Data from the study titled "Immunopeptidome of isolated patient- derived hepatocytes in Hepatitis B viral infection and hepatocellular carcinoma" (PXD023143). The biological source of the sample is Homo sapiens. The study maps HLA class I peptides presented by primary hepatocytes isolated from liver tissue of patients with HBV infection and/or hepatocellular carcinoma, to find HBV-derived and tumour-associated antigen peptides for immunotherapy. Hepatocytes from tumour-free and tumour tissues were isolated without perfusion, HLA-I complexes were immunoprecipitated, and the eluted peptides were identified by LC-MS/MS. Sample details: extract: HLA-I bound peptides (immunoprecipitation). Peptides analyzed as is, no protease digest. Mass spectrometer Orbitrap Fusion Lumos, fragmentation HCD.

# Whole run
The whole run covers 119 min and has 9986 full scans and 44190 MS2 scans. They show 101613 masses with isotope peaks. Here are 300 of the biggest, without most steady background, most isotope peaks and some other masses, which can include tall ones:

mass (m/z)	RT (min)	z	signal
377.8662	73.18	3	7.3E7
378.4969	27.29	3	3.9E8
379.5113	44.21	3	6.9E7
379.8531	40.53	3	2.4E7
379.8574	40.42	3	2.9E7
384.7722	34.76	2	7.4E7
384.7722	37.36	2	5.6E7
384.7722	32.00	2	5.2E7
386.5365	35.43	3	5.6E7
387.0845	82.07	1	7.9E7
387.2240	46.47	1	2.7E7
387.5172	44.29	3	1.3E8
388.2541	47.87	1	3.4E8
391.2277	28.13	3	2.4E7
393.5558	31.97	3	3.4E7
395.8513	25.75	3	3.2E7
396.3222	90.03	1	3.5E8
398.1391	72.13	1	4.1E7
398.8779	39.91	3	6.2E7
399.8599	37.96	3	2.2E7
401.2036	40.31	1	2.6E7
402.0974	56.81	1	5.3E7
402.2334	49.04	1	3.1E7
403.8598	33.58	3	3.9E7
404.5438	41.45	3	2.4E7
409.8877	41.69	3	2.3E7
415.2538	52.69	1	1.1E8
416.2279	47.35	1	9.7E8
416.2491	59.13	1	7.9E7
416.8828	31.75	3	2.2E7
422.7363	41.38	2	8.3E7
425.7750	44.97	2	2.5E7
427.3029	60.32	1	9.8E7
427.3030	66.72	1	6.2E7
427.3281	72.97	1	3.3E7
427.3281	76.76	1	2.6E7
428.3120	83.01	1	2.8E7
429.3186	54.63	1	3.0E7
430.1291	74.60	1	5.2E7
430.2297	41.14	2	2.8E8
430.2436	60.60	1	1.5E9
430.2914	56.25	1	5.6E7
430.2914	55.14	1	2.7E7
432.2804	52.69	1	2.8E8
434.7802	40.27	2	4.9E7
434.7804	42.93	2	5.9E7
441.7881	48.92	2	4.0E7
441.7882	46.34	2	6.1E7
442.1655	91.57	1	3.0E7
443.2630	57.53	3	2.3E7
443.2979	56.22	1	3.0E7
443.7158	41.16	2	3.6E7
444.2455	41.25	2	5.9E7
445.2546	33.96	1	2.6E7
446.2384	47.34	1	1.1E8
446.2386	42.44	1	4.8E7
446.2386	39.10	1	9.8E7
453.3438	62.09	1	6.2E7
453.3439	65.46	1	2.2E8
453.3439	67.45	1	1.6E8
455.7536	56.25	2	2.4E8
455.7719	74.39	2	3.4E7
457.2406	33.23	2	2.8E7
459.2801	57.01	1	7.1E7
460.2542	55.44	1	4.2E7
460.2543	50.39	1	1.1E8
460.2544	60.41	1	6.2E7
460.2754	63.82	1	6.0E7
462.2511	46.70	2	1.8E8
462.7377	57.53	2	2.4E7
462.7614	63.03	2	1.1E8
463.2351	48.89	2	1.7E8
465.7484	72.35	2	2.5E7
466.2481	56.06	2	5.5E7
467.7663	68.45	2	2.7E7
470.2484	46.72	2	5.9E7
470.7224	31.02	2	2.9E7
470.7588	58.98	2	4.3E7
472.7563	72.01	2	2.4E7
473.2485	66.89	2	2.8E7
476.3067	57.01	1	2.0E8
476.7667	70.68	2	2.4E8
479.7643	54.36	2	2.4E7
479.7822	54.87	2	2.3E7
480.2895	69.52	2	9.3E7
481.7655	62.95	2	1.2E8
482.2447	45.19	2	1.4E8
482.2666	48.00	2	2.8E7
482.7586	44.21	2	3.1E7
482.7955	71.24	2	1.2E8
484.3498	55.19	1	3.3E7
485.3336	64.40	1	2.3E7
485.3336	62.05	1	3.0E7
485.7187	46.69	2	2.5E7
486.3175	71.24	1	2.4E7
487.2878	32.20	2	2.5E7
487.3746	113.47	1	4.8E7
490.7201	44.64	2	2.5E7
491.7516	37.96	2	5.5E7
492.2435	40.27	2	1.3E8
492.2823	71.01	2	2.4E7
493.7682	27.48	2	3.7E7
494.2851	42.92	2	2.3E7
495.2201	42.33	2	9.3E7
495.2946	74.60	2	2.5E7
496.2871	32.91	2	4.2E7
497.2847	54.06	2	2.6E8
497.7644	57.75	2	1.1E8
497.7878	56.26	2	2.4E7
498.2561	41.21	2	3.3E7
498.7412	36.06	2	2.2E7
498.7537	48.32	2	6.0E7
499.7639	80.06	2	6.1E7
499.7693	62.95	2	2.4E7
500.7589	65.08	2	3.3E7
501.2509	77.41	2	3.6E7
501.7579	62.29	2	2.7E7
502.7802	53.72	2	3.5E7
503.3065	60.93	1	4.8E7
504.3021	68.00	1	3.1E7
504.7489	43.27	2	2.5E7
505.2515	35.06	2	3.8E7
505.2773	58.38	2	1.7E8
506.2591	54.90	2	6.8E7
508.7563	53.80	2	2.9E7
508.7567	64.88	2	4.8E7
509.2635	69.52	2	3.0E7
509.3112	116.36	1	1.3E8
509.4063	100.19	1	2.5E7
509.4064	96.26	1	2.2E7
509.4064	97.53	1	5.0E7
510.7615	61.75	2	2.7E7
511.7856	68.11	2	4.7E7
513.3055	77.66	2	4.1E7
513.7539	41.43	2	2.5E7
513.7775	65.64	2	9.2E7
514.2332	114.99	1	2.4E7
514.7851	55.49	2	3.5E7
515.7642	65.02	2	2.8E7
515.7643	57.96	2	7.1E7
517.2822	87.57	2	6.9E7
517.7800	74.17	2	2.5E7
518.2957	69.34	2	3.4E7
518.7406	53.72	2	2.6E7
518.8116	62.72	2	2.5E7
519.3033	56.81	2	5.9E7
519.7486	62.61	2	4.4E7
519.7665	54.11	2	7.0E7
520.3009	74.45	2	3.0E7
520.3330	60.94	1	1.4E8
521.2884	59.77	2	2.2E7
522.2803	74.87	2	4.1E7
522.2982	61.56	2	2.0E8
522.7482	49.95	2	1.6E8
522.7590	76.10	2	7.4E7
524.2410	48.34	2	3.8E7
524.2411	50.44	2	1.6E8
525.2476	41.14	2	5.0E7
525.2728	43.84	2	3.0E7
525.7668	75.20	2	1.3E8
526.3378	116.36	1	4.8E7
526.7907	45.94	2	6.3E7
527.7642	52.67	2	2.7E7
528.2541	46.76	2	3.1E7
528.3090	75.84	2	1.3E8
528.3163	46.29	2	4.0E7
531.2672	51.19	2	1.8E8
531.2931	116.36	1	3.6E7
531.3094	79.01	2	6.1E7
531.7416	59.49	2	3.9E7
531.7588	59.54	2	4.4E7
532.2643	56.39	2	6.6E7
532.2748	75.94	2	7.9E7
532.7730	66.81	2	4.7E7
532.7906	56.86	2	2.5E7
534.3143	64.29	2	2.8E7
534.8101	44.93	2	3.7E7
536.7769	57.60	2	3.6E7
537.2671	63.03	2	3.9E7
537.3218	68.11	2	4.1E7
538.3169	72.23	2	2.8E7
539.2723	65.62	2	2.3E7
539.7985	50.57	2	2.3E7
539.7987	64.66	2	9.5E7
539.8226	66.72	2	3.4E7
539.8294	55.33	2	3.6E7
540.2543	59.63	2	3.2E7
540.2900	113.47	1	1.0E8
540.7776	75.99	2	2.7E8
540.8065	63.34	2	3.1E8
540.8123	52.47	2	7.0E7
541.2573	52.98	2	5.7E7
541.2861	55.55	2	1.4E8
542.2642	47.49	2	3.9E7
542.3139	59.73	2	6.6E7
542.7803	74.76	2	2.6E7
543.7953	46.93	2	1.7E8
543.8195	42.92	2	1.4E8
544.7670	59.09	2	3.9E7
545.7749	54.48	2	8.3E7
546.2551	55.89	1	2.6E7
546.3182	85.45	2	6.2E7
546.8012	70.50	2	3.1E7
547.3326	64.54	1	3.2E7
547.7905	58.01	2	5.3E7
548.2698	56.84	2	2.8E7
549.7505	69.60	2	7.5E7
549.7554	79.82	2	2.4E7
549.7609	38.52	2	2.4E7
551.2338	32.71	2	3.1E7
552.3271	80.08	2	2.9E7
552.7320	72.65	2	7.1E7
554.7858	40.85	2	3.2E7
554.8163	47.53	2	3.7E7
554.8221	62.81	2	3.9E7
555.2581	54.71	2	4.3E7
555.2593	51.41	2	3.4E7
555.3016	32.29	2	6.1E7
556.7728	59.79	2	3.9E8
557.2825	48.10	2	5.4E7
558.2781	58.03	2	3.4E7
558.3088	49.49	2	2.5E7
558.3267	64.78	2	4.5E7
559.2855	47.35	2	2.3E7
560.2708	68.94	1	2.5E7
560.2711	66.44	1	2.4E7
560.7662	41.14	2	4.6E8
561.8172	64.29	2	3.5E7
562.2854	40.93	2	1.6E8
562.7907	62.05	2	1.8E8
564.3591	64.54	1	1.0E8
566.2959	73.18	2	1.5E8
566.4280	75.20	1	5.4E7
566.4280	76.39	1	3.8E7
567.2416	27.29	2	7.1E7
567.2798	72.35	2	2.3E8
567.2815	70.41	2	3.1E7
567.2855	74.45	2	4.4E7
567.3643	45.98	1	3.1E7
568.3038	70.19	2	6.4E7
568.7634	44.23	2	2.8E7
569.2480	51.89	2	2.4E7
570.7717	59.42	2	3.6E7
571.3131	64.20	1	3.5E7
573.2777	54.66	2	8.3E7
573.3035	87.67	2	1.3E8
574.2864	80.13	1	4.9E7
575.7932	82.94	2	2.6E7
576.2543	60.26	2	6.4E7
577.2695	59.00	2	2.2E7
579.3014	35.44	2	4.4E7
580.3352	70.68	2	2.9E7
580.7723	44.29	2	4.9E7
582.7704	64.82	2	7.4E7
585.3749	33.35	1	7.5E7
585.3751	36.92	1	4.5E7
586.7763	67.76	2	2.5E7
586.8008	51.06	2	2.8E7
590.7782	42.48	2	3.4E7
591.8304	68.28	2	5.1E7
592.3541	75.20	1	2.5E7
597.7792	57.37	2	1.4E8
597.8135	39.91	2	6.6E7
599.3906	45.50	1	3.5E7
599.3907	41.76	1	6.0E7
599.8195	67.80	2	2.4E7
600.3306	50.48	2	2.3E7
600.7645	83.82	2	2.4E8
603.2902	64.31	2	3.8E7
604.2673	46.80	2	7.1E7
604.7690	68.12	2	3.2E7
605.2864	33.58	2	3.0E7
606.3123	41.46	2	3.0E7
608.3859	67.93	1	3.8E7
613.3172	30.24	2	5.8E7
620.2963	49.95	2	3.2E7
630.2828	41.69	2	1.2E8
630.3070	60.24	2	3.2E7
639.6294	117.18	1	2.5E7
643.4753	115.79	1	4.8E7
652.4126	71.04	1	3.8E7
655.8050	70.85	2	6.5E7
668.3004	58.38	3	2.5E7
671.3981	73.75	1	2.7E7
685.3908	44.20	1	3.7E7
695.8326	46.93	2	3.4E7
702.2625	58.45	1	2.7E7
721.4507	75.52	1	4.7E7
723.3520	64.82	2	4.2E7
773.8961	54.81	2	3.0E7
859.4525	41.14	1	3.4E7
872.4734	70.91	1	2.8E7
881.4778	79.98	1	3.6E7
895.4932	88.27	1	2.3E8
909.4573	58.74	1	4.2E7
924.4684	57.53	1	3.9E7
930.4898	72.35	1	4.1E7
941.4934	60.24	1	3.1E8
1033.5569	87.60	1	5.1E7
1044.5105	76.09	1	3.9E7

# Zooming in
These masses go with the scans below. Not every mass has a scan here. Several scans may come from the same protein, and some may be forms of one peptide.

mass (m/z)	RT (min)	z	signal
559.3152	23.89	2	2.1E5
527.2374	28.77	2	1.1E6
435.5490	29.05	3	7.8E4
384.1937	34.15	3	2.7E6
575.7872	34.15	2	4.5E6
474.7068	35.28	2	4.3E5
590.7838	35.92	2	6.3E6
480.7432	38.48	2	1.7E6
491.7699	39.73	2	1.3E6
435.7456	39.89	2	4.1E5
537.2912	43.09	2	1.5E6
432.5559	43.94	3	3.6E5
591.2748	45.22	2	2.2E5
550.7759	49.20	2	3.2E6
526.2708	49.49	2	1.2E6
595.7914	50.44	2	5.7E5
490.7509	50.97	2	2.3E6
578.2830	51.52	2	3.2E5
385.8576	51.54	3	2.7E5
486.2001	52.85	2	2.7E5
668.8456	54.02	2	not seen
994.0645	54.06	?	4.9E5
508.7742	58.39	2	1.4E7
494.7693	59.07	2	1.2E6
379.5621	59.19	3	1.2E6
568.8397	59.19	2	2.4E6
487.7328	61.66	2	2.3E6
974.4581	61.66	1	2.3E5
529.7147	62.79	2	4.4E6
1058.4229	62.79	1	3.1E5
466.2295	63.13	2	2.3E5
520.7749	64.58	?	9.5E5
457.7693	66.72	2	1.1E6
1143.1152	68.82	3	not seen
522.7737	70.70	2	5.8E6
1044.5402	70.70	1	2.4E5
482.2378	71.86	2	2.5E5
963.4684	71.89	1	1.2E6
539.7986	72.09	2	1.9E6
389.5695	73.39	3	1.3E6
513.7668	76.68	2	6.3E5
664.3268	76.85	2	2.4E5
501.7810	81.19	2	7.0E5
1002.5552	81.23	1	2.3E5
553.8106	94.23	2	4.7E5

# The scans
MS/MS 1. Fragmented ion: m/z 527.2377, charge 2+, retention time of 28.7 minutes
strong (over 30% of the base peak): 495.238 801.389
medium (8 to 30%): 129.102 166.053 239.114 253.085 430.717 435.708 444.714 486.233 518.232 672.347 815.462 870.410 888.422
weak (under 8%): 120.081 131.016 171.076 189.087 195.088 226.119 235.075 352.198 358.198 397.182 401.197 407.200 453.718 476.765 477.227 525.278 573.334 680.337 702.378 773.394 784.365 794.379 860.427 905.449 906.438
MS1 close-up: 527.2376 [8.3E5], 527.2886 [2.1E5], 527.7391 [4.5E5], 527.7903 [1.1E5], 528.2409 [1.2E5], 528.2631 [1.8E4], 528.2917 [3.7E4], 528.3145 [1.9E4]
Ions assigned: y1 +M(+15.99) (166.053) | y2 +S (253.085) | y6 2+ (407.200) | b3 +(-17.03)-QER (397.182) | b4 +K (525.278) | b5 +F (672.347) | b6 +E (801.389) | b6 2+ (401.197) | b7 +S (888.422) | b7 2+ (444.714) | y2-CH4SO (189.087) | y2-H2O (235.075) | b6-NH3 (784.365) | b7-H2O (870.410) | b7-H2O 2+ (435.708) | a6 (773.394) | a7 (860.427) | parent-CH4SO 2+ (495.238) | parent-H2O 2+ (518.232) | immonium F (120.081)
Best match: (-17.03)-QERKFESM(+15.99), 99%
From: Phosphatidylcholine translocator ABCB4 (ABCB4, P21439)
Probably mixed in: THLEAQNKI (2+, m/z 527.29): b2 (239.114) | b3 (352.198) | y5 (573.334) | b6 (680.337) | y6 (702.378) | b7 (794.379) | y7 (815.462)

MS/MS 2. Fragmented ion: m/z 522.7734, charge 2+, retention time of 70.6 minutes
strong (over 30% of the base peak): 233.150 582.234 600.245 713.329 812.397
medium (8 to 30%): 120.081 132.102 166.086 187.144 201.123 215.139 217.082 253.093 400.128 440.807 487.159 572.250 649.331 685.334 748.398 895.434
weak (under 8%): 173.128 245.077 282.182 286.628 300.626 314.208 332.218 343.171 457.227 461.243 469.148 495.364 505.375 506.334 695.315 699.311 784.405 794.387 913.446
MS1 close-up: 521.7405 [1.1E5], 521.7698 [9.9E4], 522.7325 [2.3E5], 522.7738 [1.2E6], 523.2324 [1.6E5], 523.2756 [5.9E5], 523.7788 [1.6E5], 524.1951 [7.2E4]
Ions assigned: y1 +I (132.102) | y2 +T (233.150) | y3 +V (332.218) | b2 +DH (253.093) | b3 +M(+15.99) (400.128) | b4 +S (487.159) | b5 +L (600.245) | b5 2+ (300.626) | b6 +I (713.329) | b7 +V (812.397) | b8 +T (913.446) | b8 2+ (457.227) | y2-H2O (215.139) | y3-H2O (314.208) | b4-H2O (469.148) | b5-H2O (582.234) | b6-CH4SO (649.331) | b6-H2O (695.315) | b7-CH4SO (748.398) | b7-H2O (794.387) | b8-H2O (895.434) | a5 (572.250) | a6 (685.334) | a7 (784.405) | int. SL-CO (173.128) | int. SL (201.123) | int. M(+15.99)SLI (461.243)
Best match: DHM(+15.99)SLIVTI, 99%
From: Dystonin (DST, Q03001)

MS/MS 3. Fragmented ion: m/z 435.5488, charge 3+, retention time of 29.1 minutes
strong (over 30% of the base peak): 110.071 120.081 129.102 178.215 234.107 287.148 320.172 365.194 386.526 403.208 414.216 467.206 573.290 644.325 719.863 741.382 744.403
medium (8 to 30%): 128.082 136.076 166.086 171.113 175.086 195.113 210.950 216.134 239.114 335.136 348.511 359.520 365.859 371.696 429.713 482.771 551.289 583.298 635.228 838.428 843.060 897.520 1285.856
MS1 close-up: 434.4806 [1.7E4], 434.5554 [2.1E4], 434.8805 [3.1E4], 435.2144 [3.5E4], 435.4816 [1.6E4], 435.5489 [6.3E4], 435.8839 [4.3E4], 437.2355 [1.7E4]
Ions assigned: y1 +F (166.086) | y4 +HRN (573.290) | y4 2+ (287.148) | y5 +A (644.325) | y6 +P (741.382) | y7 +P (838.428) | b2 +RY (320.172) | b3 +M(+15.99) (467.206) | b3 2+ (234.107) | b3-CH4SO (403.208) | parent-CH4SO 3+ (414.216) | int. PP (195.113) | immonium H (110.071) | immonium F (120.081) | immonium Y (136.076)
Best match: RYM(+15.99)PPAHRNF, 99%
From: Indoleamine 2,3-dioxygenase 1 (IDO1, P14902)

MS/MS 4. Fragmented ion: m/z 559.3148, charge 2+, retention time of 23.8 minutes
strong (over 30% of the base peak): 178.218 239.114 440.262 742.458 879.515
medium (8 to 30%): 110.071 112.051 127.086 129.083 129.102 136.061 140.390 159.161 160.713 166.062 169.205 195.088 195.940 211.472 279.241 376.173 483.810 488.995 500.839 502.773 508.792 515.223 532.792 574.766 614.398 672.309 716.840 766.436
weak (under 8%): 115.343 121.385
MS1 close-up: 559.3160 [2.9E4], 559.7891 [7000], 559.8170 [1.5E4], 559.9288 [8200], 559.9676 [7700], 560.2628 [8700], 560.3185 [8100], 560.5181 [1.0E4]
Ions assigned: y5 (614.398) | y6 +Q (742.458) | y7 +H (879.515) | y7 2+ (440.262) | y8 2+ +H (508.792) | b2 +TH (239.114) | b3 +H (376.173) | immonium H (110.071)
Best match: THHQVVQRI, 99%
From: Na(+)/H(+) exchange regulatory cofactor NHE-RF2 (NHERF2, Q15599)

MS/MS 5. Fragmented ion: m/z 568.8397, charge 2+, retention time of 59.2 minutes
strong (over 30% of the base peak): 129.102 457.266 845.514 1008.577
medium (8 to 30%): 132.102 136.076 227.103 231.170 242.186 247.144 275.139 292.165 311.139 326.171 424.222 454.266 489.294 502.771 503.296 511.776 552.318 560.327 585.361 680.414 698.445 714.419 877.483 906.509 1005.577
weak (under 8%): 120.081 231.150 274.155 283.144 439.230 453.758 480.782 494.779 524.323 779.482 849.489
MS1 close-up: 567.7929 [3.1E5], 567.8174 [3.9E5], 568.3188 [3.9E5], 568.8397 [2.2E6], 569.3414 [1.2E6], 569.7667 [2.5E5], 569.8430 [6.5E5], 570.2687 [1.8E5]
Ions assigned: y1 +L (132.102) | y2 +V (231.170) | y4 +PE (457.266) | y5 +K (585.361) | y6 +L (698.445) | y7 +F (845.514) | y8 +Y (1008.577) | b2 +KY (292.165) | b3 +F (439.230) | b4 +L (552.318) | b5 +K (680.414) | b7 +PE (906.509) | b7 2+ (453.758) | b8 +V (1005.577) | b8 2+ (503.296) | b2-H2O (274.155) | b2-NH3 (275.139) | b8-NH3 2+ (494.779) | a4 (524.323) | parent-NH3 2+ (560.327) | int. PE (227.103) | int. LK (242.186) | int. YF-CO (283.144) | int. YF (311.139) | int. PEV (326.171) | int. YFL (424.222) | int. KPEV (454.266) | immonium F (120.081) | immonium Y (136.076)
Best match: KYFLKPEVL, 99%
From: Neutral cholesterol ester hydrolase 1 (NCEH1, Q6PIU2)

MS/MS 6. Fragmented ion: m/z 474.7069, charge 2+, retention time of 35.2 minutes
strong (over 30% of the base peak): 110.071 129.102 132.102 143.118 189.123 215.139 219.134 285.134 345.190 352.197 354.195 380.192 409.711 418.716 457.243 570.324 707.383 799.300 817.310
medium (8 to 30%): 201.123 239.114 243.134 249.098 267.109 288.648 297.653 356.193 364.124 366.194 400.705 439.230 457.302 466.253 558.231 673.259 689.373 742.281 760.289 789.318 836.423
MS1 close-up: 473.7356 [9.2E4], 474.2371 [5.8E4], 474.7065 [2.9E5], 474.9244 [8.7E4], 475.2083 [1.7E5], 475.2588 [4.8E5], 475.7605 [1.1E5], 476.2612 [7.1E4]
Ions assigned: y1 +L (132.102) | y2 +G (189.123) | b2 +FH (285.134) | b5 +SGE (558.231) | b6 +D (673.259) | b7 +S (760.289) | b8 +G (817.310) | b7-H2O (742.281) | b8-H2O (799.300) | a8 (789.318) | immonium H (110.071)
Best match: FHSGEDSGL, 99%
From: Dystonin (DST, Q03001)
Probably mixed in: IEHITHSL (2+, m/z 475.26): y2 (219.134) | b2 (243.134) | y3 (356.193) | b3 (380.192) | y4 (457.243) | y5 (570.324) | y6 (707.383) | y7 (836.423)

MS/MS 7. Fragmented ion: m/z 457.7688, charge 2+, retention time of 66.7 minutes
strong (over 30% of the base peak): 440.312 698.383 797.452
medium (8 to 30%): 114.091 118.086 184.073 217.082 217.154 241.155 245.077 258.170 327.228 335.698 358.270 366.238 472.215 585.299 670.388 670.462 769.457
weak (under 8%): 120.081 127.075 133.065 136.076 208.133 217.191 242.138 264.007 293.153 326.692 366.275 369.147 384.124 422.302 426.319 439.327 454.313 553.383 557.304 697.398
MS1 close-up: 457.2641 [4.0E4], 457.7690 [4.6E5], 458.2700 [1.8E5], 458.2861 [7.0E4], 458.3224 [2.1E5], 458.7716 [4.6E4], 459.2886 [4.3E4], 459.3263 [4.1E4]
Ions assigned: y1 +V (118.086) | y2 +V (217.154) | y6 (670.462) | b2 +DE (245.077) | b4 +AR (472.215) | b5 +L (585.299) | b5 2+ (293.153) | b6 +L (698.383) | b7 +V (797.452) | a2 (217.082) | a5 (557.304) | a6 (670.388) | a7 (769.457) | int. ARLL (454.313)
Best match: DEARLLVV, 99%
From: Na(+)/H(+) exchange regulatory cofactor NHE-RF2 (NHERF2, Q15599)

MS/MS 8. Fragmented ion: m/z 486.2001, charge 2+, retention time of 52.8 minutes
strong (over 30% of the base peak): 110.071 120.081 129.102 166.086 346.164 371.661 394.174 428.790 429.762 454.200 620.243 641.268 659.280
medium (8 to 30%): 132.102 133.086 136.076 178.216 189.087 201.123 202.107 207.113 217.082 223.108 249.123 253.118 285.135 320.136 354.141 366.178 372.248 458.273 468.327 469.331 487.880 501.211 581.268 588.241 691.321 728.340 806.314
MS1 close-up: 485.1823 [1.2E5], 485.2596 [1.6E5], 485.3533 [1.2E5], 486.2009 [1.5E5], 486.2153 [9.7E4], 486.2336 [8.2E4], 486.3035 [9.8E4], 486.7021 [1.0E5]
Ions assigned: y1 +F (166.086) | b2 +SE (217.082) | b3 +H (354.141) | b4 +F (501.211) | b5 +S (588.241) | b6 +A (659.280) | b7 +M(+15.99) (806.314) | y2-CH4SO (249.123) | y6-CH4SO (691.321) | b6-H2O (641.268) | a2 (189.087) | parent-CH4SO 2+ (454.200) | immonium H (110.071) | immonium F (120.081)
Best match: SEHFSAM(+15.99)F, 99%
From: Tubulin beta-1 chain (TUBB1, Q9H4B7)

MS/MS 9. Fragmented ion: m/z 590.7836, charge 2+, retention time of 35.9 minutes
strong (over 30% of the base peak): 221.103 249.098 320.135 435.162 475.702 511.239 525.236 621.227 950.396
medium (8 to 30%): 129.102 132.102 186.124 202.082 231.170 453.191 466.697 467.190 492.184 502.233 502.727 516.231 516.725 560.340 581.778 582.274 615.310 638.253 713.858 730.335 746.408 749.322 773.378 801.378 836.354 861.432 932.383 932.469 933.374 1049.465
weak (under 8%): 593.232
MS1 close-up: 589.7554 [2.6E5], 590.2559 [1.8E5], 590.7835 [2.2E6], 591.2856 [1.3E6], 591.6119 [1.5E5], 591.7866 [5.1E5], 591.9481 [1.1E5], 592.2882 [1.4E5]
Ions assigned: y1 +L (132.102) | y2 +V (231.170) | y5 +KSN (560.340) | y7 +GE (746.408) | y8 +D (861.432) | y9 +A (932.469) | b2 +(-17.03)-QH (249.098) | b3 +A (320.135) | b4 +D (435.162) | b5 +G (492.184) | b6 +E (621.227) | b7 +K (749.322) | b8 +S (836.354) | b9 +N (950.396) | b9 2+ (475.702) | b10 +V (1049.465) | b10 2+ (525.236) | b9-H2O (932.383) | b9-NH3 (933.374) | b9-H2O 2+ (466.697) | b9-NH3 2+ (467.190) | b10-H2O 2+ (516.231) | b10-NH3 2+ (516.725) | a2 (221.103) | a6 (593.232) | parent-H2O 2+ (581.778) | parent-NH3 2+ (582.274) | int. SN (202.082)
Best match: (-17.03)-QHADGEKSNVL, 99%
From: Prospero homeobox protein 1 (PROX1, Q92786)

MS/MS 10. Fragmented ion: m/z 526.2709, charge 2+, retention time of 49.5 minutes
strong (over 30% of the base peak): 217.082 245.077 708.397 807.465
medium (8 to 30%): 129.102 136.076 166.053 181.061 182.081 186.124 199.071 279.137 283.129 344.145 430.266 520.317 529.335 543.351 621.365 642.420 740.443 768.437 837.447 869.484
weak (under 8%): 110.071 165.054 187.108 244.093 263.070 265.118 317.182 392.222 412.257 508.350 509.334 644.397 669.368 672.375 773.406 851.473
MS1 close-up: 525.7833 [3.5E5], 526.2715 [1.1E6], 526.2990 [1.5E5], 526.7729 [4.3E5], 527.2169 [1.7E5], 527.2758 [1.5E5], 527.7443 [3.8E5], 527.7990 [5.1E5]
Ions assigned: y1 +M(+15.99) (166.053) | y2 +L (279.137) | y3 +I (392.222) | y4 +K (520.317) | y5 +T (621.365) | y6 +S (708.397) | y7 +V (807.465) | b2 +DE (245.077) | b3 +V (344.145) | b7 (773.406) | y6-CH4SO (644.397) | a2 (217.082) | int. VS (187.108) | int. STK (317.182) | int. STKI (430.266)
Best match: DEVSTKILM(+15.99), 99%
From: Structural maintenance of chromosomes protein 3 (SMC3, Q9UQE7)

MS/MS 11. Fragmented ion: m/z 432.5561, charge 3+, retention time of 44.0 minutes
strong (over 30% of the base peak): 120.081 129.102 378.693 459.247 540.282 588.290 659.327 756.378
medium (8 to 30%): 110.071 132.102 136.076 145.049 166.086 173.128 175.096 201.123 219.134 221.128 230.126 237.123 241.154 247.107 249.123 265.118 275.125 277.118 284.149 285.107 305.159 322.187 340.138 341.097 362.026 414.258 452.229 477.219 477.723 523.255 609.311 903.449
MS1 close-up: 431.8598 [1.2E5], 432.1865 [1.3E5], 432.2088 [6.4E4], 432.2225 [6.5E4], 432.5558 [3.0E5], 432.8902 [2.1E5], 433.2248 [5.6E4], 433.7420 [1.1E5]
Ions assigned: y1 +F (166.086) | y2 +R (322.187) | y3 +H (459.247) | y3 2+ (230.126) | y4 +E (588.290) | y5 +A (659.327) | y6 +P (756.378) | y6 2+ (378.693) | y7 +F (903.449) | y7 2+ (452.229) | b4 (540.282) | y2-NH3 (305.159) | b4-NH3 (523.255) | int. TF-CO (221.128) | int. YT-CO (237.123) | int. YT-H2O (247.107) | int. TF (249.123) | int. YT (265.118) | immonium H (110.071) | immonium F (120.081) | immonium Y (136.076)
Best match: KYTFPAEHRF, 99%
From: Guanine deaminase (GDA, Q9Y2T3)

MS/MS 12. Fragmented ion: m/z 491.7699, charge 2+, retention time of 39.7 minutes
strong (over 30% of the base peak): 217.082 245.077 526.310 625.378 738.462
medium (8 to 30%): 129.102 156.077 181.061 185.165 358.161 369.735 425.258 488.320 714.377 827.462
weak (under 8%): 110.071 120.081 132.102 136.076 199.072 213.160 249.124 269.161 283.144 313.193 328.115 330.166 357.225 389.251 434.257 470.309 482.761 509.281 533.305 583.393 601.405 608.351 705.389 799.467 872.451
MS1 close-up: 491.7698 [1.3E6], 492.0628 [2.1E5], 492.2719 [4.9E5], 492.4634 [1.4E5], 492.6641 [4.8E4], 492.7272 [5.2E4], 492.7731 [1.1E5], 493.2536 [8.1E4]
Ions assigned: y1 +H (156.077) | y2 +I (269.161) | y3 +R (425.258) | y4 +T (526.310) | y5 +V (625.378) | y5 2+ (313.193) | y6 +L (738.462) | y6 2+ (369.735) | y7 2+ +E (434.257) | b2 +DE (245.077) | b3 +L (358.161) | b6 +VTR (714.377) | b7 +I (827.462) | y4-NH3 (509.281) | y5-NH3 (608.351) | a2 (217.082) | a3 (330.166) | a7 (799.467) | parent-H2O 2+ (482.761) | int. LV-CO (185.165) | int. LV (213.160) | int. VTR (357.225) | int. LVTR (470.309) | immonium H (110.071)
Best match: DELVTRIH, 99%
From: UBX domain-containing protein 4 (UBXN4, Q92575)

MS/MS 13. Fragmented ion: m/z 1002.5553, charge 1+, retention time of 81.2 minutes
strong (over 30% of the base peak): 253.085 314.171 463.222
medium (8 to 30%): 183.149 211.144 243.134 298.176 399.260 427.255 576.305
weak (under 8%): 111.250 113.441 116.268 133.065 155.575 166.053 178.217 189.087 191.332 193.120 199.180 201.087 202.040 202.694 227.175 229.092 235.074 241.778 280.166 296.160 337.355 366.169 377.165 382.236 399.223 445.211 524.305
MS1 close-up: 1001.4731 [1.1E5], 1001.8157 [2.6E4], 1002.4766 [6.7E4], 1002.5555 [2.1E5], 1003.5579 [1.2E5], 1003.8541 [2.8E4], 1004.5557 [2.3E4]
Ions assigned: y1 +M(+15.99) (166.053) | y2 +S (253.085) | y3 +L (366.169) | y4 +P (463.222) | y5 +L (576.305) | b2 +IE (243.134) | b3 +A (314.171) | b4 +L (427.255) | y2-CH4SO (189.087) | y2-H2O (235.074) | y4-CH4SO (399.223) | y4-H2O (445.211) | a4 (399.260) | int. LP-CO (183.149) | int. LL-CO (199.180) | int. EA (201.087) | int. LP (211.144) | int. LL (227.175) | int. PLS-H2O (280.166) | int. PLS (298.176)
Best match: IEALLPLSM(+15.99), 99%
From: Ras-responsive element-binding protein 1 (RREB1, Q92766)

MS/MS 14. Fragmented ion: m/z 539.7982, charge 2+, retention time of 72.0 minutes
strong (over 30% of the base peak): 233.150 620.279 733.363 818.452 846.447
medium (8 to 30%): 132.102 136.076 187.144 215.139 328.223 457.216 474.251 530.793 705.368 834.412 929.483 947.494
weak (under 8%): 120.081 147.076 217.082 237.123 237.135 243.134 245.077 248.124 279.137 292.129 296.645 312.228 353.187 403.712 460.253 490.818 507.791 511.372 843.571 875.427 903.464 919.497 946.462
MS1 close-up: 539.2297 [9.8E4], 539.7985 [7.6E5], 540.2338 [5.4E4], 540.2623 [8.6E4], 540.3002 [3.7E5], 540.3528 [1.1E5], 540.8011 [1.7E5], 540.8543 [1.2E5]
Ions assigned: y1 +L (132.102) | y2 +T (233.150) | b4 (457.216) | b5 +Y (620.279) | b6 +L (733.363) | b7 +L (846.447) | b8 +T (947.494) | b8 2+ (474.251) | y2-H2O (215.139) | y3-H2O (328.223) | b8-H2O (929.483) | a6 (705.368) | a7 (818.452) | a8 (919.497) | parent-H2O 2+ (530.793) | immonium Y (136.076)
Best match: ARNDYLLTL, 95%
From: F-BAR and double SH3 domains protein 2 (FCHSD2, O94868)

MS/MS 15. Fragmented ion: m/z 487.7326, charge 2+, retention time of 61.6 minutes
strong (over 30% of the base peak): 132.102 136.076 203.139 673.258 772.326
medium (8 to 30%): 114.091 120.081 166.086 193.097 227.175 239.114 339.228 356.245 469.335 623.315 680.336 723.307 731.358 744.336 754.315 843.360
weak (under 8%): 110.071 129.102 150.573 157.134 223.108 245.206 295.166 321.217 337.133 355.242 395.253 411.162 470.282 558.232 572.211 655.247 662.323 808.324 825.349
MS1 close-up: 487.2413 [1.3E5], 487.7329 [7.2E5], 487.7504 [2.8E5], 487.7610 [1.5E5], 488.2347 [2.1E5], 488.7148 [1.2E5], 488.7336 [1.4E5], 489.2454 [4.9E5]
Ions assigned: y1 +L (132.102) | y2 +A (203.139) | b2 +TH (239.114) | b4 +GD (411.162) | b5 +F (558.232) | b6 +D (673.258) | b6 2+ (337.133) | b7 +V (772.326) | b8 +A (843.360) | y1-H2O (114.091) | b6-H2O (655.247) | b7-H2O (754.315) | b8-H2O (825.349) | a7 (744.336) | immonium H (110.071) | immonium F (120.081)
Best match: THGDFDVAL, 99%
From: BBSome complex member BBS4 (BBS4, Q96RK4)

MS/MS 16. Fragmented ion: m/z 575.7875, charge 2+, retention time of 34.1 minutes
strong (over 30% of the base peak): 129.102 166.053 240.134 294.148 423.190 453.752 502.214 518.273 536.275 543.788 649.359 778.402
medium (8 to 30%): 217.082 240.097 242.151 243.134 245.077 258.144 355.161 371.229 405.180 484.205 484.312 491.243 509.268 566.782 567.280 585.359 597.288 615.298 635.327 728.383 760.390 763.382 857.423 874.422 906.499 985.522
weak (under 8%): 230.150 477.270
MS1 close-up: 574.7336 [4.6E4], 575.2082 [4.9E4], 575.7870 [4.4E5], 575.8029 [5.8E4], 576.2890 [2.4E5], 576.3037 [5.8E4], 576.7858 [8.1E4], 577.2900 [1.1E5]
Ions assigned: y1 +M(+15.99) (166.053) | y2 +K (294.148) | y3 +E (423.190) | y4 +I (536.275) | y5 +L (649.359) | y6 +E (778.402) | y7 +K (906.499) | y7 2+ (453.752) | y8 2+ +E (518.273) | b2 +DE (245.077) | b4 +KE (502.214) | b5 +L (615.298) | b6 +I (728.383) | b7 +E (857.423) | b8 +K (985.522) | y2-CH4SO (230.150) | y3-H2O (405.180) | y5-CH4SO (585.359) | y6-H2O (760.390) | y8-H2O 2+ (509.268) | b3-H2O (355.161) | b4-H2O (484.205) | b5-H2O (597.288) | a2 (217.082) | parent-CH4SO 2+ (543.788) | parent-H2O 2+ (566.782) | int. EK-H2O (240.134) | int. EL (243.134) | int. EK (258.144) | int. KEL (371.229) | int. KELI (484.312) | parent-H2O 2+ iso1 (567.280)
Best match: DEKELIEKM(+15.99), 99%
From: ADP-ribosylation factor-like protein 8A (ARL8A, Q96BM9)

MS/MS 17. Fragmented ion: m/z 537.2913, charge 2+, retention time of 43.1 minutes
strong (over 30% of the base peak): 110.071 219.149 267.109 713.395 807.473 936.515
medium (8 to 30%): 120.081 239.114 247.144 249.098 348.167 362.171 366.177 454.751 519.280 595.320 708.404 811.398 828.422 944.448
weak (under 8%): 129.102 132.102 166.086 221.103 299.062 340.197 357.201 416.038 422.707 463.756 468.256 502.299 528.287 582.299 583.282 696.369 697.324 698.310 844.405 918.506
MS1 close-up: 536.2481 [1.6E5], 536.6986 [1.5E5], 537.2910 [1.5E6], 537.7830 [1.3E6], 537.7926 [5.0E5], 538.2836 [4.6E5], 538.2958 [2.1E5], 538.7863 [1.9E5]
Ions assigned: y1 +F (166.086) | y5 (595.320) | y6 +L (708.404) | y7 +V (807.473) | y8 +E (936.515) | b2 +HE (267.109) | b3 +V (366.177) | b8 2+ (454.751) | y8-H2O (918.506) | b2-H2O (249.098) | b3-H2O (348.167) | a2 (239.114) | parent-H2O 2+ (528.287) | immonium H (110.071) | immonium F (120.081)
Best match: HEVLTRTAF, 99%
From: Rab-like protein 3 (RABL3, Q5HYI8)

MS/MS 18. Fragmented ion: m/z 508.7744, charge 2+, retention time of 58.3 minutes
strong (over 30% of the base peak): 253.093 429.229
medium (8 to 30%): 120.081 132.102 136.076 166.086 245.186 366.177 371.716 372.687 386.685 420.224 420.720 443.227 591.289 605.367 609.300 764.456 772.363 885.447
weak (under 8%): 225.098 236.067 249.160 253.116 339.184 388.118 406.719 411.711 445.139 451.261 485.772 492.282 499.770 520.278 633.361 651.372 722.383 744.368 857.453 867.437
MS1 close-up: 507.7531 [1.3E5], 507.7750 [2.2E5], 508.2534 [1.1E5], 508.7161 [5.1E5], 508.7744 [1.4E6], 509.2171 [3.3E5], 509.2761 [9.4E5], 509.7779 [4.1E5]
Ions assigned: y1 +I (132.102) | y2 +L (245.186) | y5 +KDY (651.372) | y6 +L (764.456) | y7 2+ +H (451.261) | b2 +DH (253.093) | b3 +L (366.177) | b5 +KD (609.300) | b6 +Y (772.363) | b6 2+ (386.685) | b7 +L (885.447) | b7 2+ (443.227) | y5-H2O (633.361) | b5-H2O (591.289) | b7-H2O (867.437) | a2 (225.098) | a6 (744.368) | a7 (857.453) | parent-H2O 2+ (499.770) | int. LKDY (520.278) | immonium Y (136.076)
Best match: DHLKDYLI, 99%
From: F-BAR and double SH3 domains protein 2 (FCHSD2, O94868)

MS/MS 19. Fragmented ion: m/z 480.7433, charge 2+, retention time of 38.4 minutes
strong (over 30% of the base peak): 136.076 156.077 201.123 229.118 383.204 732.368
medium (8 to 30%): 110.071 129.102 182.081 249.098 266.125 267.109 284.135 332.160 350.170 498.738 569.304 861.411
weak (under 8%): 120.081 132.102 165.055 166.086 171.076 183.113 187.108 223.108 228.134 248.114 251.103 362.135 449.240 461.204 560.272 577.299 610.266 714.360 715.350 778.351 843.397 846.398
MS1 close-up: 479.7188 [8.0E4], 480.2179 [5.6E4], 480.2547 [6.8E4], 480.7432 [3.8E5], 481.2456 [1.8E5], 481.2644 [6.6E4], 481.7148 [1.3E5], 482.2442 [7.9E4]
Ions assigned: y1 +H (156.077) | y2 +Q (284.135) | y3 +V (383.204) | y5 +SV (569.304) | y6 +Y (732.368) | y7 +E (861.411) | b2 +VE (229.118) | y2-H2O (266.125) | y2-NH3 (267.109) | y6-H2O (714.360) | y7-H2O (843.397) | b4-H2O (461.204) | b5-H2O (560.272) | a2 (201.123) | int. SV (187.108) | int. YS-CO (223.108) | int. VQ (228.134) | int. YS (251.103) | int. YSV-H2O (332.160) | int. YSV (350.170) | int. YSVV (449.240) | immonium H (110.071) | immonium Y (136.076)
Best match: VEYSVVQH, 99%
From: Prospero homeobox protein 1 (PROX1, Q92786)

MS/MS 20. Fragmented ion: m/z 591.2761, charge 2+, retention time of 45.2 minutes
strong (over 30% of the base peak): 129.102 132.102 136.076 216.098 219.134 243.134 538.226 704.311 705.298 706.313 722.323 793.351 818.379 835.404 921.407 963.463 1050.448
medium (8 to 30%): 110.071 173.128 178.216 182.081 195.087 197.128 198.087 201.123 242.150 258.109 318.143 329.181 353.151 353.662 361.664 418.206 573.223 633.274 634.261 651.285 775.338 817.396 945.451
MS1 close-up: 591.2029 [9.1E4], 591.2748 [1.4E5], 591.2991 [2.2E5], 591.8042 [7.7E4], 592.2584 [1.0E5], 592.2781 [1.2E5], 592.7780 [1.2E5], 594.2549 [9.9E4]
Ions assigned: y1 +I (132.102) | b2 +GH (195.087) | b5 +LDD (538.226) | b6 2+ +P (318.143) | b7 +A (706.313) | b7 2+ (353.662) | b8 +S (793.351) | b9 +Q (921.407) | b10 +E (1050.448) | y2-H2O (243.134) | b8-H2O (775.338) | immonium H (110.071)
Best match: GHLDDPASQEI, 99%
From: Aconitate hydratase, mitochondrial (ACO2, Q99798)

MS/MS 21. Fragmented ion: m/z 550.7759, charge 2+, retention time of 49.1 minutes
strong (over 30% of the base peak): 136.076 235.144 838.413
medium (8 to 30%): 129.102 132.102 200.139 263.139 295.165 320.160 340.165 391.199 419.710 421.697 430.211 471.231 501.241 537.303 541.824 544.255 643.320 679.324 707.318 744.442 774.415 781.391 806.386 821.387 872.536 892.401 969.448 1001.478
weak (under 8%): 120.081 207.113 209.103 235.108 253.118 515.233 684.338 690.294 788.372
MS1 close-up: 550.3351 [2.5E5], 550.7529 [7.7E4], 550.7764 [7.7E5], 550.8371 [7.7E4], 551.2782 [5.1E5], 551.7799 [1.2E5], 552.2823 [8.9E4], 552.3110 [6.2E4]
Ions assigned: y1 +L (132.102) | y2 +Y (295.165) | y4 +KN (537.303) | y5 +M(+15.99) (684.338) | y6 +P (781.391) | y6 2+ (391.199) | y7 +G (838.413) | y7 2+ (419.710) | y8 +Y (1001.478) | y8 2+ (501.241) | b2 +VY (263.139) | b3 +G (320.160) | b7 (806.386) | b8 +Y (969.448) | y7-CH4SO (774.415) | y7-NH3 (821.387) | b7-H2O (788.372) | a2 (235.144) | int. GPM(+15.99)K (430.211) | immonium Y (136.076)
Best match: VYGPM(+15.99)KNYL, 99%
From: Aminopeptidase N (ANPEP, P15144)

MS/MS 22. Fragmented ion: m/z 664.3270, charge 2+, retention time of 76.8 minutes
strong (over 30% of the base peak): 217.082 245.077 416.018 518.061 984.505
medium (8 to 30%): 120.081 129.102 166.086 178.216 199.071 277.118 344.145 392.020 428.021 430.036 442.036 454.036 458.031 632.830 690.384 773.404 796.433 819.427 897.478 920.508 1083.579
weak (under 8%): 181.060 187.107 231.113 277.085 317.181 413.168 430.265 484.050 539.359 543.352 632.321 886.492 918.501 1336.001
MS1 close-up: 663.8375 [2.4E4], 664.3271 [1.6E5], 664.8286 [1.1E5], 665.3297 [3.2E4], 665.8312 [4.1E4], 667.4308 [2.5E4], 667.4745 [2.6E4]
Against scan 10, this peptide measures about 276.11 Da heavier. Shared peaks include scan 10's b2, b3 and b7. Moved by the same mass: scan 10's y4 to 796.433 (y6 here), y5 to 897.478 (y7 here), y6 to 984.505 (y8 here), y7 to 1083.579 (y9 here).
Ions assigned: y1 +F (166.086) | y6 (796.433) | y7 +T (897.478) | y8 +S (984.505) | y9 +V (1083.579) | b2 +DE (245.077) | b3 +V (344.145) | b7 (773.404) | b8 +L (886.492) | y2-H2O (277.118) | y8-CH4SO (920.508) | b4-H2O (413.168) | a2 (217.082) | int. VS (187.107) | int. M(+15.99)E (277.085) | int. STK (317.181) | int. STKI (430.265) | immonium F (120.081)
Best match: DEVSTKILM(+15.99)EF, 99%
From: Structural maintenance of chromosomes protein 3 (SMC3, Q9UQE7)

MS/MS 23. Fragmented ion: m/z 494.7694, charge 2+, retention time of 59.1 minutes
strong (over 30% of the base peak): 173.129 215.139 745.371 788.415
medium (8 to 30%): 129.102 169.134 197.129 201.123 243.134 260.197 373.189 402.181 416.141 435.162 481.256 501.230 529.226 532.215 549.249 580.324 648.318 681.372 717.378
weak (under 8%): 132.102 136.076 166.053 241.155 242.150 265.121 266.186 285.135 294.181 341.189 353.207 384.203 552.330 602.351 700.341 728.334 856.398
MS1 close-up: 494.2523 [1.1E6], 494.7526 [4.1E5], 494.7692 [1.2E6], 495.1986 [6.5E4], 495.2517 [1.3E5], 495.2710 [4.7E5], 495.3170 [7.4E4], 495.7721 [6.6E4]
Ions assigned: y1 +L (132.102) | y2 +K (260.197) | y5 +DNL (602.351) | y6 +D (717.378) | y7 +A (788.415) | b2 +SL (201.123) | a2 (173.129) | int. ADDN (416.141)
Best match: SLADDNLKL, 99%
From: Dystonin (DST, Q03001)

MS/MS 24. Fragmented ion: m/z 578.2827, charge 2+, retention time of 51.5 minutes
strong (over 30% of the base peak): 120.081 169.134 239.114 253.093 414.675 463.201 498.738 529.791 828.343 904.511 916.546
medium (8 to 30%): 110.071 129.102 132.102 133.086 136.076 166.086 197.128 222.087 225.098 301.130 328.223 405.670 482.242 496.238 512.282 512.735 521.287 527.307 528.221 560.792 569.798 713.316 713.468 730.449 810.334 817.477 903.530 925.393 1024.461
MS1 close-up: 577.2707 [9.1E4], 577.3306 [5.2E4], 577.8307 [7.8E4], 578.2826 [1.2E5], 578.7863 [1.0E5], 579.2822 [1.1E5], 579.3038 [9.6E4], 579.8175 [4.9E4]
Ions assigned: y1 +I (132.102) | y3 +PV (328.223) | b2 +YH (301.130) | b5 +QHF (713.316) | b6 +D (828.343) | b6 2+ (414.675) | b7 +P (925.393) | b7 2+ (463.201) | b8 +V (1024.461) | b8 2+ (512.735) | b6-H2O (810.334) | b6-H2O 2+ (405.670) | int. PV-CO (169.134) | int. PV (197.128) | int. QHFD (528.221) | immonium H (110.071) | immonium F (120.081) | immonium Y (136.076)
Best match: YHQHFDPVI, 99%
From: MOB kinase activator 1B (MOB1B, Q7L9L4)

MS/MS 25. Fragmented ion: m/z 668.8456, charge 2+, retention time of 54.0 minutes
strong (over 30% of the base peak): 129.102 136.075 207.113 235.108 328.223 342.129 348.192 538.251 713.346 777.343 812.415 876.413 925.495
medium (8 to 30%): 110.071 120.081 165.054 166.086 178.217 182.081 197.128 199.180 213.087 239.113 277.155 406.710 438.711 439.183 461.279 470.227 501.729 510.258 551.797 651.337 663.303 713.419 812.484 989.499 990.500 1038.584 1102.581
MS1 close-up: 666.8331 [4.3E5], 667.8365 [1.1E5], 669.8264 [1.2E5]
Ions assigned: y1 +F (166.086) | y5 (663.303) | y6 +N (777.343) | y7 +V (876.413) | y7 2+ (438.711) | y8 +I (989.499) | y9 +L (1102.581) | y9 2+ (551.797) | b2 +AY (235.108) | b3 +L (348.192) | b4 +I (461.279) | y6-CH4SO (713.346) | y7-CH4SO (812.415) | y7-CH4SO 2+ (406.710) | y8-CH4SO (925.495) | y9-CH4SO (1038.584) | a2 (207.113) | int. YL (277.155) | immonium H (110.071) | immonium F (120.081) | immonium Y (136.075) | y8 iso1 (990.500)
Best match: AYLIVNGHM(+15.99)RF, 99%
From: Phosphatidylcholine translocator ABCB4 (ABCB4, P21439)

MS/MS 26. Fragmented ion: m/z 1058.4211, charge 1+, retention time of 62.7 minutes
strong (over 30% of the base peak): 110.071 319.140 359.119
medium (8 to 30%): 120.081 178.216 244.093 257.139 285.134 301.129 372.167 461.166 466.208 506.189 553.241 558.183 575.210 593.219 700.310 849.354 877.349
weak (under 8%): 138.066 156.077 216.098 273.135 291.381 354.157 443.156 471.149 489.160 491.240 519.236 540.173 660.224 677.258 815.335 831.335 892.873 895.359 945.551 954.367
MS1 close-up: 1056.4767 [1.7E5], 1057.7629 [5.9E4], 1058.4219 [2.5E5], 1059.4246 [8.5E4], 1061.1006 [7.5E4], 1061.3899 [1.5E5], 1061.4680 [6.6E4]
Ions assigned: y2 +HY (319.140) | y3 +F (466.208) | y4 +S (553.241) | y5 +F (700.310) | y6 +D (815.335) | b2 +NE (244.093) | b3 +D (359.119) | b4 +F (506.189) | b5 +S (593.219) | b7 +FH (877.349) | y2-H2O (301.129) | b4-NH3 (489.160) | b5-H2O (575.210) | a2 (216.098) | a7 (849.354) | int. FH-CO (257.139) | int. FH (285.134) | int. SFH-H2O (354.157) | int. SFH (372.167) | int. FSFH (519.236) | immonium H (110.071) | immonium F (120.081)
Best match: NEDFSFHY, 99%
From: Translation initiation factor eIF2B subunit beta (EIF2B2, P49770)

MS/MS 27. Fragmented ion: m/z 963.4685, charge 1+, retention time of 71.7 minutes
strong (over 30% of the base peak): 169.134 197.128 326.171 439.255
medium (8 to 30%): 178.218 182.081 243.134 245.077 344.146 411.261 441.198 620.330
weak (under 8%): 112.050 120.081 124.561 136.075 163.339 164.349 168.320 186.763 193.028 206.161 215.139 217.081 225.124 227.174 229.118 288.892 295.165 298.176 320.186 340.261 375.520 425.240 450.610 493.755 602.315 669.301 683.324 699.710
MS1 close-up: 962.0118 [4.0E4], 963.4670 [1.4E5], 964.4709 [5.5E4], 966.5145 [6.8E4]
Ions assigned: y1 +Y (182.081) | y2 +L (295.165) | y5 +PVE (620.330) | b2 +DE (245.077) | b3 +V (344.146) | b4 +P (441.198) | y5-H2O (602.315) | a2 (217.081) | int. EVP (326.171) | int. EVPV (425.240) | int. PVEL (439.255) | immonium Y (136.075)
Best match: DEVPVELY, 99%
From: Inactive histone-lysine N-methyltransferase 2E (KMT2E, Q8IZD2)

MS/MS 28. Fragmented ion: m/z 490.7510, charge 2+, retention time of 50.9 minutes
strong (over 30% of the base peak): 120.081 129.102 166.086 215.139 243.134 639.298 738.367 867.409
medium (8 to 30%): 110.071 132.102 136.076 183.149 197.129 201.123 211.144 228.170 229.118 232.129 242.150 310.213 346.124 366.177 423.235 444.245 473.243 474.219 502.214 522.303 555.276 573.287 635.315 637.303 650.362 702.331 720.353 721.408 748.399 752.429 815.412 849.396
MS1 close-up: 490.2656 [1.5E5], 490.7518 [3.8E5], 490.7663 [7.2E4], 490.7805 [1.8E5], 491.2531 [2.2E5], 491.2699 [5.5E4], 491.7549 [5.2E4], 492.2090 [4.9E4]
Ions assigned: y1 +F (166.086) | y6 (738.367) | y7 +E (867.409) | b2 +LE (243.134) | b5 +DKS (573.287) | b7 +LE (815.412) | y6-H2O (720.353) | y7-H2O (849.396) | b5-H2O (555.276) | a2 (215.139) | int. SL (201.123) | int. DKSL (444.245) | immonium F (120.081)
Best match: LEDKSLEF, 80%

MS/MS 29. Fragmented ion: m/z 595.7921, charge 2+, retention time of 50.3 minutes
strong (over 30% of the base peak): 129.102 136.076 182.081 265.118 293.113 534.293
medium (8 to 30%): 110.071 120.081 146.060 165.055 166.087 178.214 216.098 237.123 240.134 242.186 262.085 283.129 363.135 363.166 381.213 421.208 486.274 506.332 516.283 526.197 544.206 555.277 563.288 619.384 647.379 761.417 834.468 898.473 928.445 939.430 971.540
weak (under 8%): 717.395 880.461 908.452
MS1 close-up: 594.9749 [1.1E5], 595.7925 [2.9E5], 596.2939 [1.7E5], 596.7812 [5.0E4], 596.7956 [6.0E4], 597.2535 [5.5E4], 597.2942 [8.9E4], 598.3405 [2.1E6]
Ions assigned: y1 +Y (182.081) | y2 +T (283.129) | y4 +NM(+15.99) (544.206) | y7 +KLI (898.473) | b2 +YE (293.113) | b3 +K (421.208) | b4 +L (534.293) | b5 +I (647.379) | b6 +N (761.417) | b6 2+ (381.213) | b7 +M(+15.99) (908.452) | y4-H2O (526.197) | y7-CH4SO (834.468) | y7-H2O (880.461) | b4-H2O (516.283) | a2 (265.118) | a5 (619.384) | int. KL (242.186) | int. NM(+15.99) (262.085) | int. NM(+15.99)T (363.135) | immonium Y (136.076)
Best match: YEKLINM(+15.99)TY, 99%
From: MAP kinase-activating death domain protein (MADD, Q8WXG6)

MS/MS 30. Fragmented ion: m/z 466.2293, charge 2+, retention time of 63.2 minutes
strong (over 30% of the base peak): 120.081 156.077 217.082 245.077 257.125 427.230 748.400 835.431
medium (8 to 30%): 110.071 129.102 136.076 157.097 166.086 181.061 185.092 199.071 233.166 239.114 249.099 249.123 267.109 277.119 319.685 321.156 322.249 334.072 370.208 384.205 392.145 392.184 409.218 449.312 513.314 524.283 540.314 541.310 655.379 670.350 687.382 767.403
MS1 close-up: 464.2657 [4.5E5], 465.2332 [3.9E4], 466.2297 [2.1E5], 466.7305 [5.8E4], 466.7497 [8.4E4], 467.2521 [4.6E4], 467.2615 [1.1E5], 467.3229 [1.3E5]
Ions assigned: y1 +H (156.077) | y2 +T (257.125) | y3 +L (370.208) | y4 +G (427.230) | y5 +L (540.314) | y6 +F (687.382) | b2 +DE (245.077) | b3 +F (392.145) | y2-H2O (239.114) | y4-H2O (409.218) | a2 (217.082) | int. EF-CO (249.123) | int. EF (277.119) | immonium H (110.071) | immonium F (120.081)
Best match: DEFLGLTH, 99%
From: Transmembrane 9 superfamily member 1 (TM9SF1, O15321)

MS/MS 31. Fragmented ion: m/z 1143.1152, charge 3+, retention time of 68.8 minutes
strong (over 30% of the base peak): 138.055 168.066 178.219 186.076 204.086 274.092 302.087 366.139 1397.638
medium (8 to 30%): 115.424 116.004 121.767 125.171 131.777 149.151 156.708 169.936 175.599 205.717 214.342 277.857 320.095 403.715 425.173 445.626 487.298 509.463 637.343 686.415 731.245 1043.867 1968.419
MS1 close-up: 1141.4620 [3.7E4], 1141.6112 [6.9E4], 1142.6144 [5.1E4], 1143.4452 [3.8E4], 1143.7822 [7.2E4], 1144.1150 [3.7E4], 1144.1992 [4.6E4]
Ions assigned: no ion series assigned
Best match: no peptide assigned

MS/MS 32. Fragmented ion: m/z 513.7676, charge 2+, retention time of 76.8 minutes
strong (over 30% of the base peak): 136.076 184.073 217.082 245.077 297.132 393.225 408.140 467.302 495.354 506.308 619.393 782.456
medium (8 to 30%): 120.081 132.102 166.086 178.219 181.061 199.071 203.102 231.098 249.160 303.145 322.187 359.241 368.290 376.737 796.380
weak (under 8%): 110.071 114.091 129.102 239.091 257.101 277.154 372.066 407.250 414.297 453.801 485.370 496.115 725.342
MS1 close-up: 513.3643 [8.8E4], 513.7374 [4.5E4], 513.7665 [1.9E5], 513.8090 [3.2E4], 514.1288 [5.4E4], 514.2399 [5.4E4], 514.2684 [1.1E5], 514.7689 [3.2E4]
Ions assigned: y1 +F (166.086) | y2 +R (322.187) | y3 +A (393.225) | y4 +L (506.308) | y5 +L (619.393) | y6 +Y (782.456) | b2 +DE (245.077) | b3 +Y (408.140) | a2 (217.082) | int. YL-CO (249.160) | int. YL (277.154) | immonium F (120.081) | immonium Y (136.076)
Best match: DEYLLARF, 99%
From: Disabled homolog 2 (DAB2, P98082)

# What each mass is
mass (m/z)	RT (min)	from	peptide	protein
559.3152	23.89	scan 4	THHQVVQRI	NHERF2
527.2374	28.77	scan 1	(-17.03)-QERKFESM(+15.99)	ABCB4
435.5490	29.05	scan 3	RYM(+15.99)PPAHRNF	IDO1
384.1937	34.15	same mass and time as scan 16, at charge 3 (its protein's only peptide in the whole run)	DEKELIEKM(+15.99)	ARL8A (rests on one peptide)
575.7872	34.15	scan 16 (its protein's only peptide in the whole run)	DEKELIEKM(+15.99)	ARL8A (rests on one peptide)
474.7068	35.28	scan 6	FHSGEDSGL	DST
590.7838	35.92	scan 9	(-17.03)-QHADGEKSNVL	PROX1
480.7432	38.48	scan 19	VEYSVVQH	PROX1
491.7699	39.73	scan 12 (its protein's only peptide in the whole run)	DELVTRIH	UBXN4 (rests on one peptide)
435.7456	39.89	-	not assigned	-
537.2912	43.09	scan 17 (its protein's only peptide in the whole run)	HEVLTRTAF	RABL3 (rests on one peptide)
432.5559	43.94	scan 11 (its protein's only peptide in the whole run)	KYTFPAEHRF	GDA (rests on one peptide)
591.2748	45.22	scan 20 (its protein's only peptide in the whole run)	GHLDDPASQEI	ACO2 (rests on one peptide)
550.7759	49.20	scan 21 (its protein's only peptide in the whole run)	VYGPM(+15.99)KNYL	ANPEP (rests on one peptide)
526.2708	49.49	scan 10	DEVSTKILM(+15.99)	SMC3
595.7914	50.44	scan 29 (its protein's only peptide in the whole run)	YEKLINM(+15.99)TY	MADD (rests on one peptide)
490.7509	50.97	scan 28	LEDKSLEF (uncertain)	-
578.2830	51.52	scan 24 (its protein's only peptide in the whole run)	YHQHFDPVI	MOB1B (rests on one peptide)
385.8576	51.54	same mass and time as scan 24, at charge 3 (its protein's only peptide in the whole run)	YHQHFDPVI	MOB1B (rests on one peptide)
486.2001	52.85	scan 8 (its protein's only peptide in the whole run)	SEHFSAM(+15.99)F	TUBB1 (rests on one peptide)
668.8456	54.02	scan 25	AYLIVNGHM(+15.99)RF	ABCB4
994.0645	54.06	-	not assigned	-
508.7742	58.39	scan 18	DHLKDYLI	FCHSD2
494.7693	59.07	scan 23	SLADDNLKL	DST
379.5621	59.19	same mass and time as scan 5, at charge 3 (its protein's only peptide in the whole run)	KYFLKPEVL	NCEH1 (rests on one peptide)
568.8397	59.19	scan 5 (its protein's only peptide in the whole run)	KYFLKPEVL	NCEH1 (rests on one peptide)
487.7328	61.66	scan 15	THGDFDVAL	BBS4
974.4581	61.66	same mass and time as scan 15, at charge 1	THGDFDVAL	BBS4
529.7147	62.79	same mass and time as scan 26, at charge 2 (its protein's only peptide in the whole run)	NEDFSFHY	EIF2B2 (rests on one peptide)
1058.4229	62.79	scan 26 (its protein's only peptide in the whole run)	NEDFSFHY	EIF2B2 (rests on one peptide)
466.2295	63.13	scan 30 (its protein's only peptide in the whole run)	DEFLGLTH	TM9SF1 (rests on one peptide)
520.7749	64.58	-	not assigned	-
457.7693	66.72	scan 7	DEARLLVV	NHERF2
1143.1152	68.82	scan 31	not assigned	-
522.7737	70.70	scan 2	DHM(+15.99)SLIVTI	DST
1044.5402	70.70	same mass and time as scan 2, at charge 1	DHM(+15.99)SLIVTI	DST
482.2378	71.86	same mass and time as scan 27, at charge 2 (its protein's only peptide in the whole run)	DEVPVELY	KMT2E (rests on one peptide)
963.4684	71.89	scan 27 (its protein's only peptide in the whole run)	DEVPVELY	KMT2E (rests on one peptide)
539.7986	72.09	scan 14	ARNDYLLTL	FCHSD2
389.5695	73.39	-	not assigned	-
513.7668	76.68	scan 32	DEYLLARF	DAB2
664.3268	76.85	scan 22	DEVSTKILM(+15.99)EF	SMC3
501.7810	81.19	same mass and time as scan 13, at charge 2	IEALLPLSM(+15.99)	RREB1
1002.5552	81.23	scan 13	IEALLPLSM(+15.99)	RREB1
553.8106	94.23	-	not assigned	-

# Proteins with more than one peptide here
- Scans 1 and 25: 2 peptides of Phosphatidylcholine translocator ABCB4 (ABCB4, P21439). These scans cover residues 911-918 and 960-970 of its 1286 residues.
- Scans 2, 6 and 23: 3 peptides of Dystonin (DST, Q03001). These scans cover residues 6166-6174, 6776-6784 and 7462-7470 of its 7570 residues.
- Scans 4 and 7: 2 peptides of Na(+)/H(+) exchange regulatory cofactor NHE-RF2 (NHERF2, Q15599). These scans cover residues 68-76 and 221-228 of its 337 residues.
- Scans 9 and 19: 2 peptides of Prospero homeobox protein 1 (PROX1, Q92786). These scans cover residues 54-70 of its 737 residues.
- Scans 10 and 22: 2 peptides of Structural maintenance of chromosomes protein 3 (SMC3, Q9UQE7). These scans cover residues 566-576 of its 1217 residues.
- Scans 14 and 18: 2 peptides of F-BAR and double SH3 domains protein 2 (FCHSD2, O94868). These scans cover residues 207-215 and 243-250 of its 740 residues.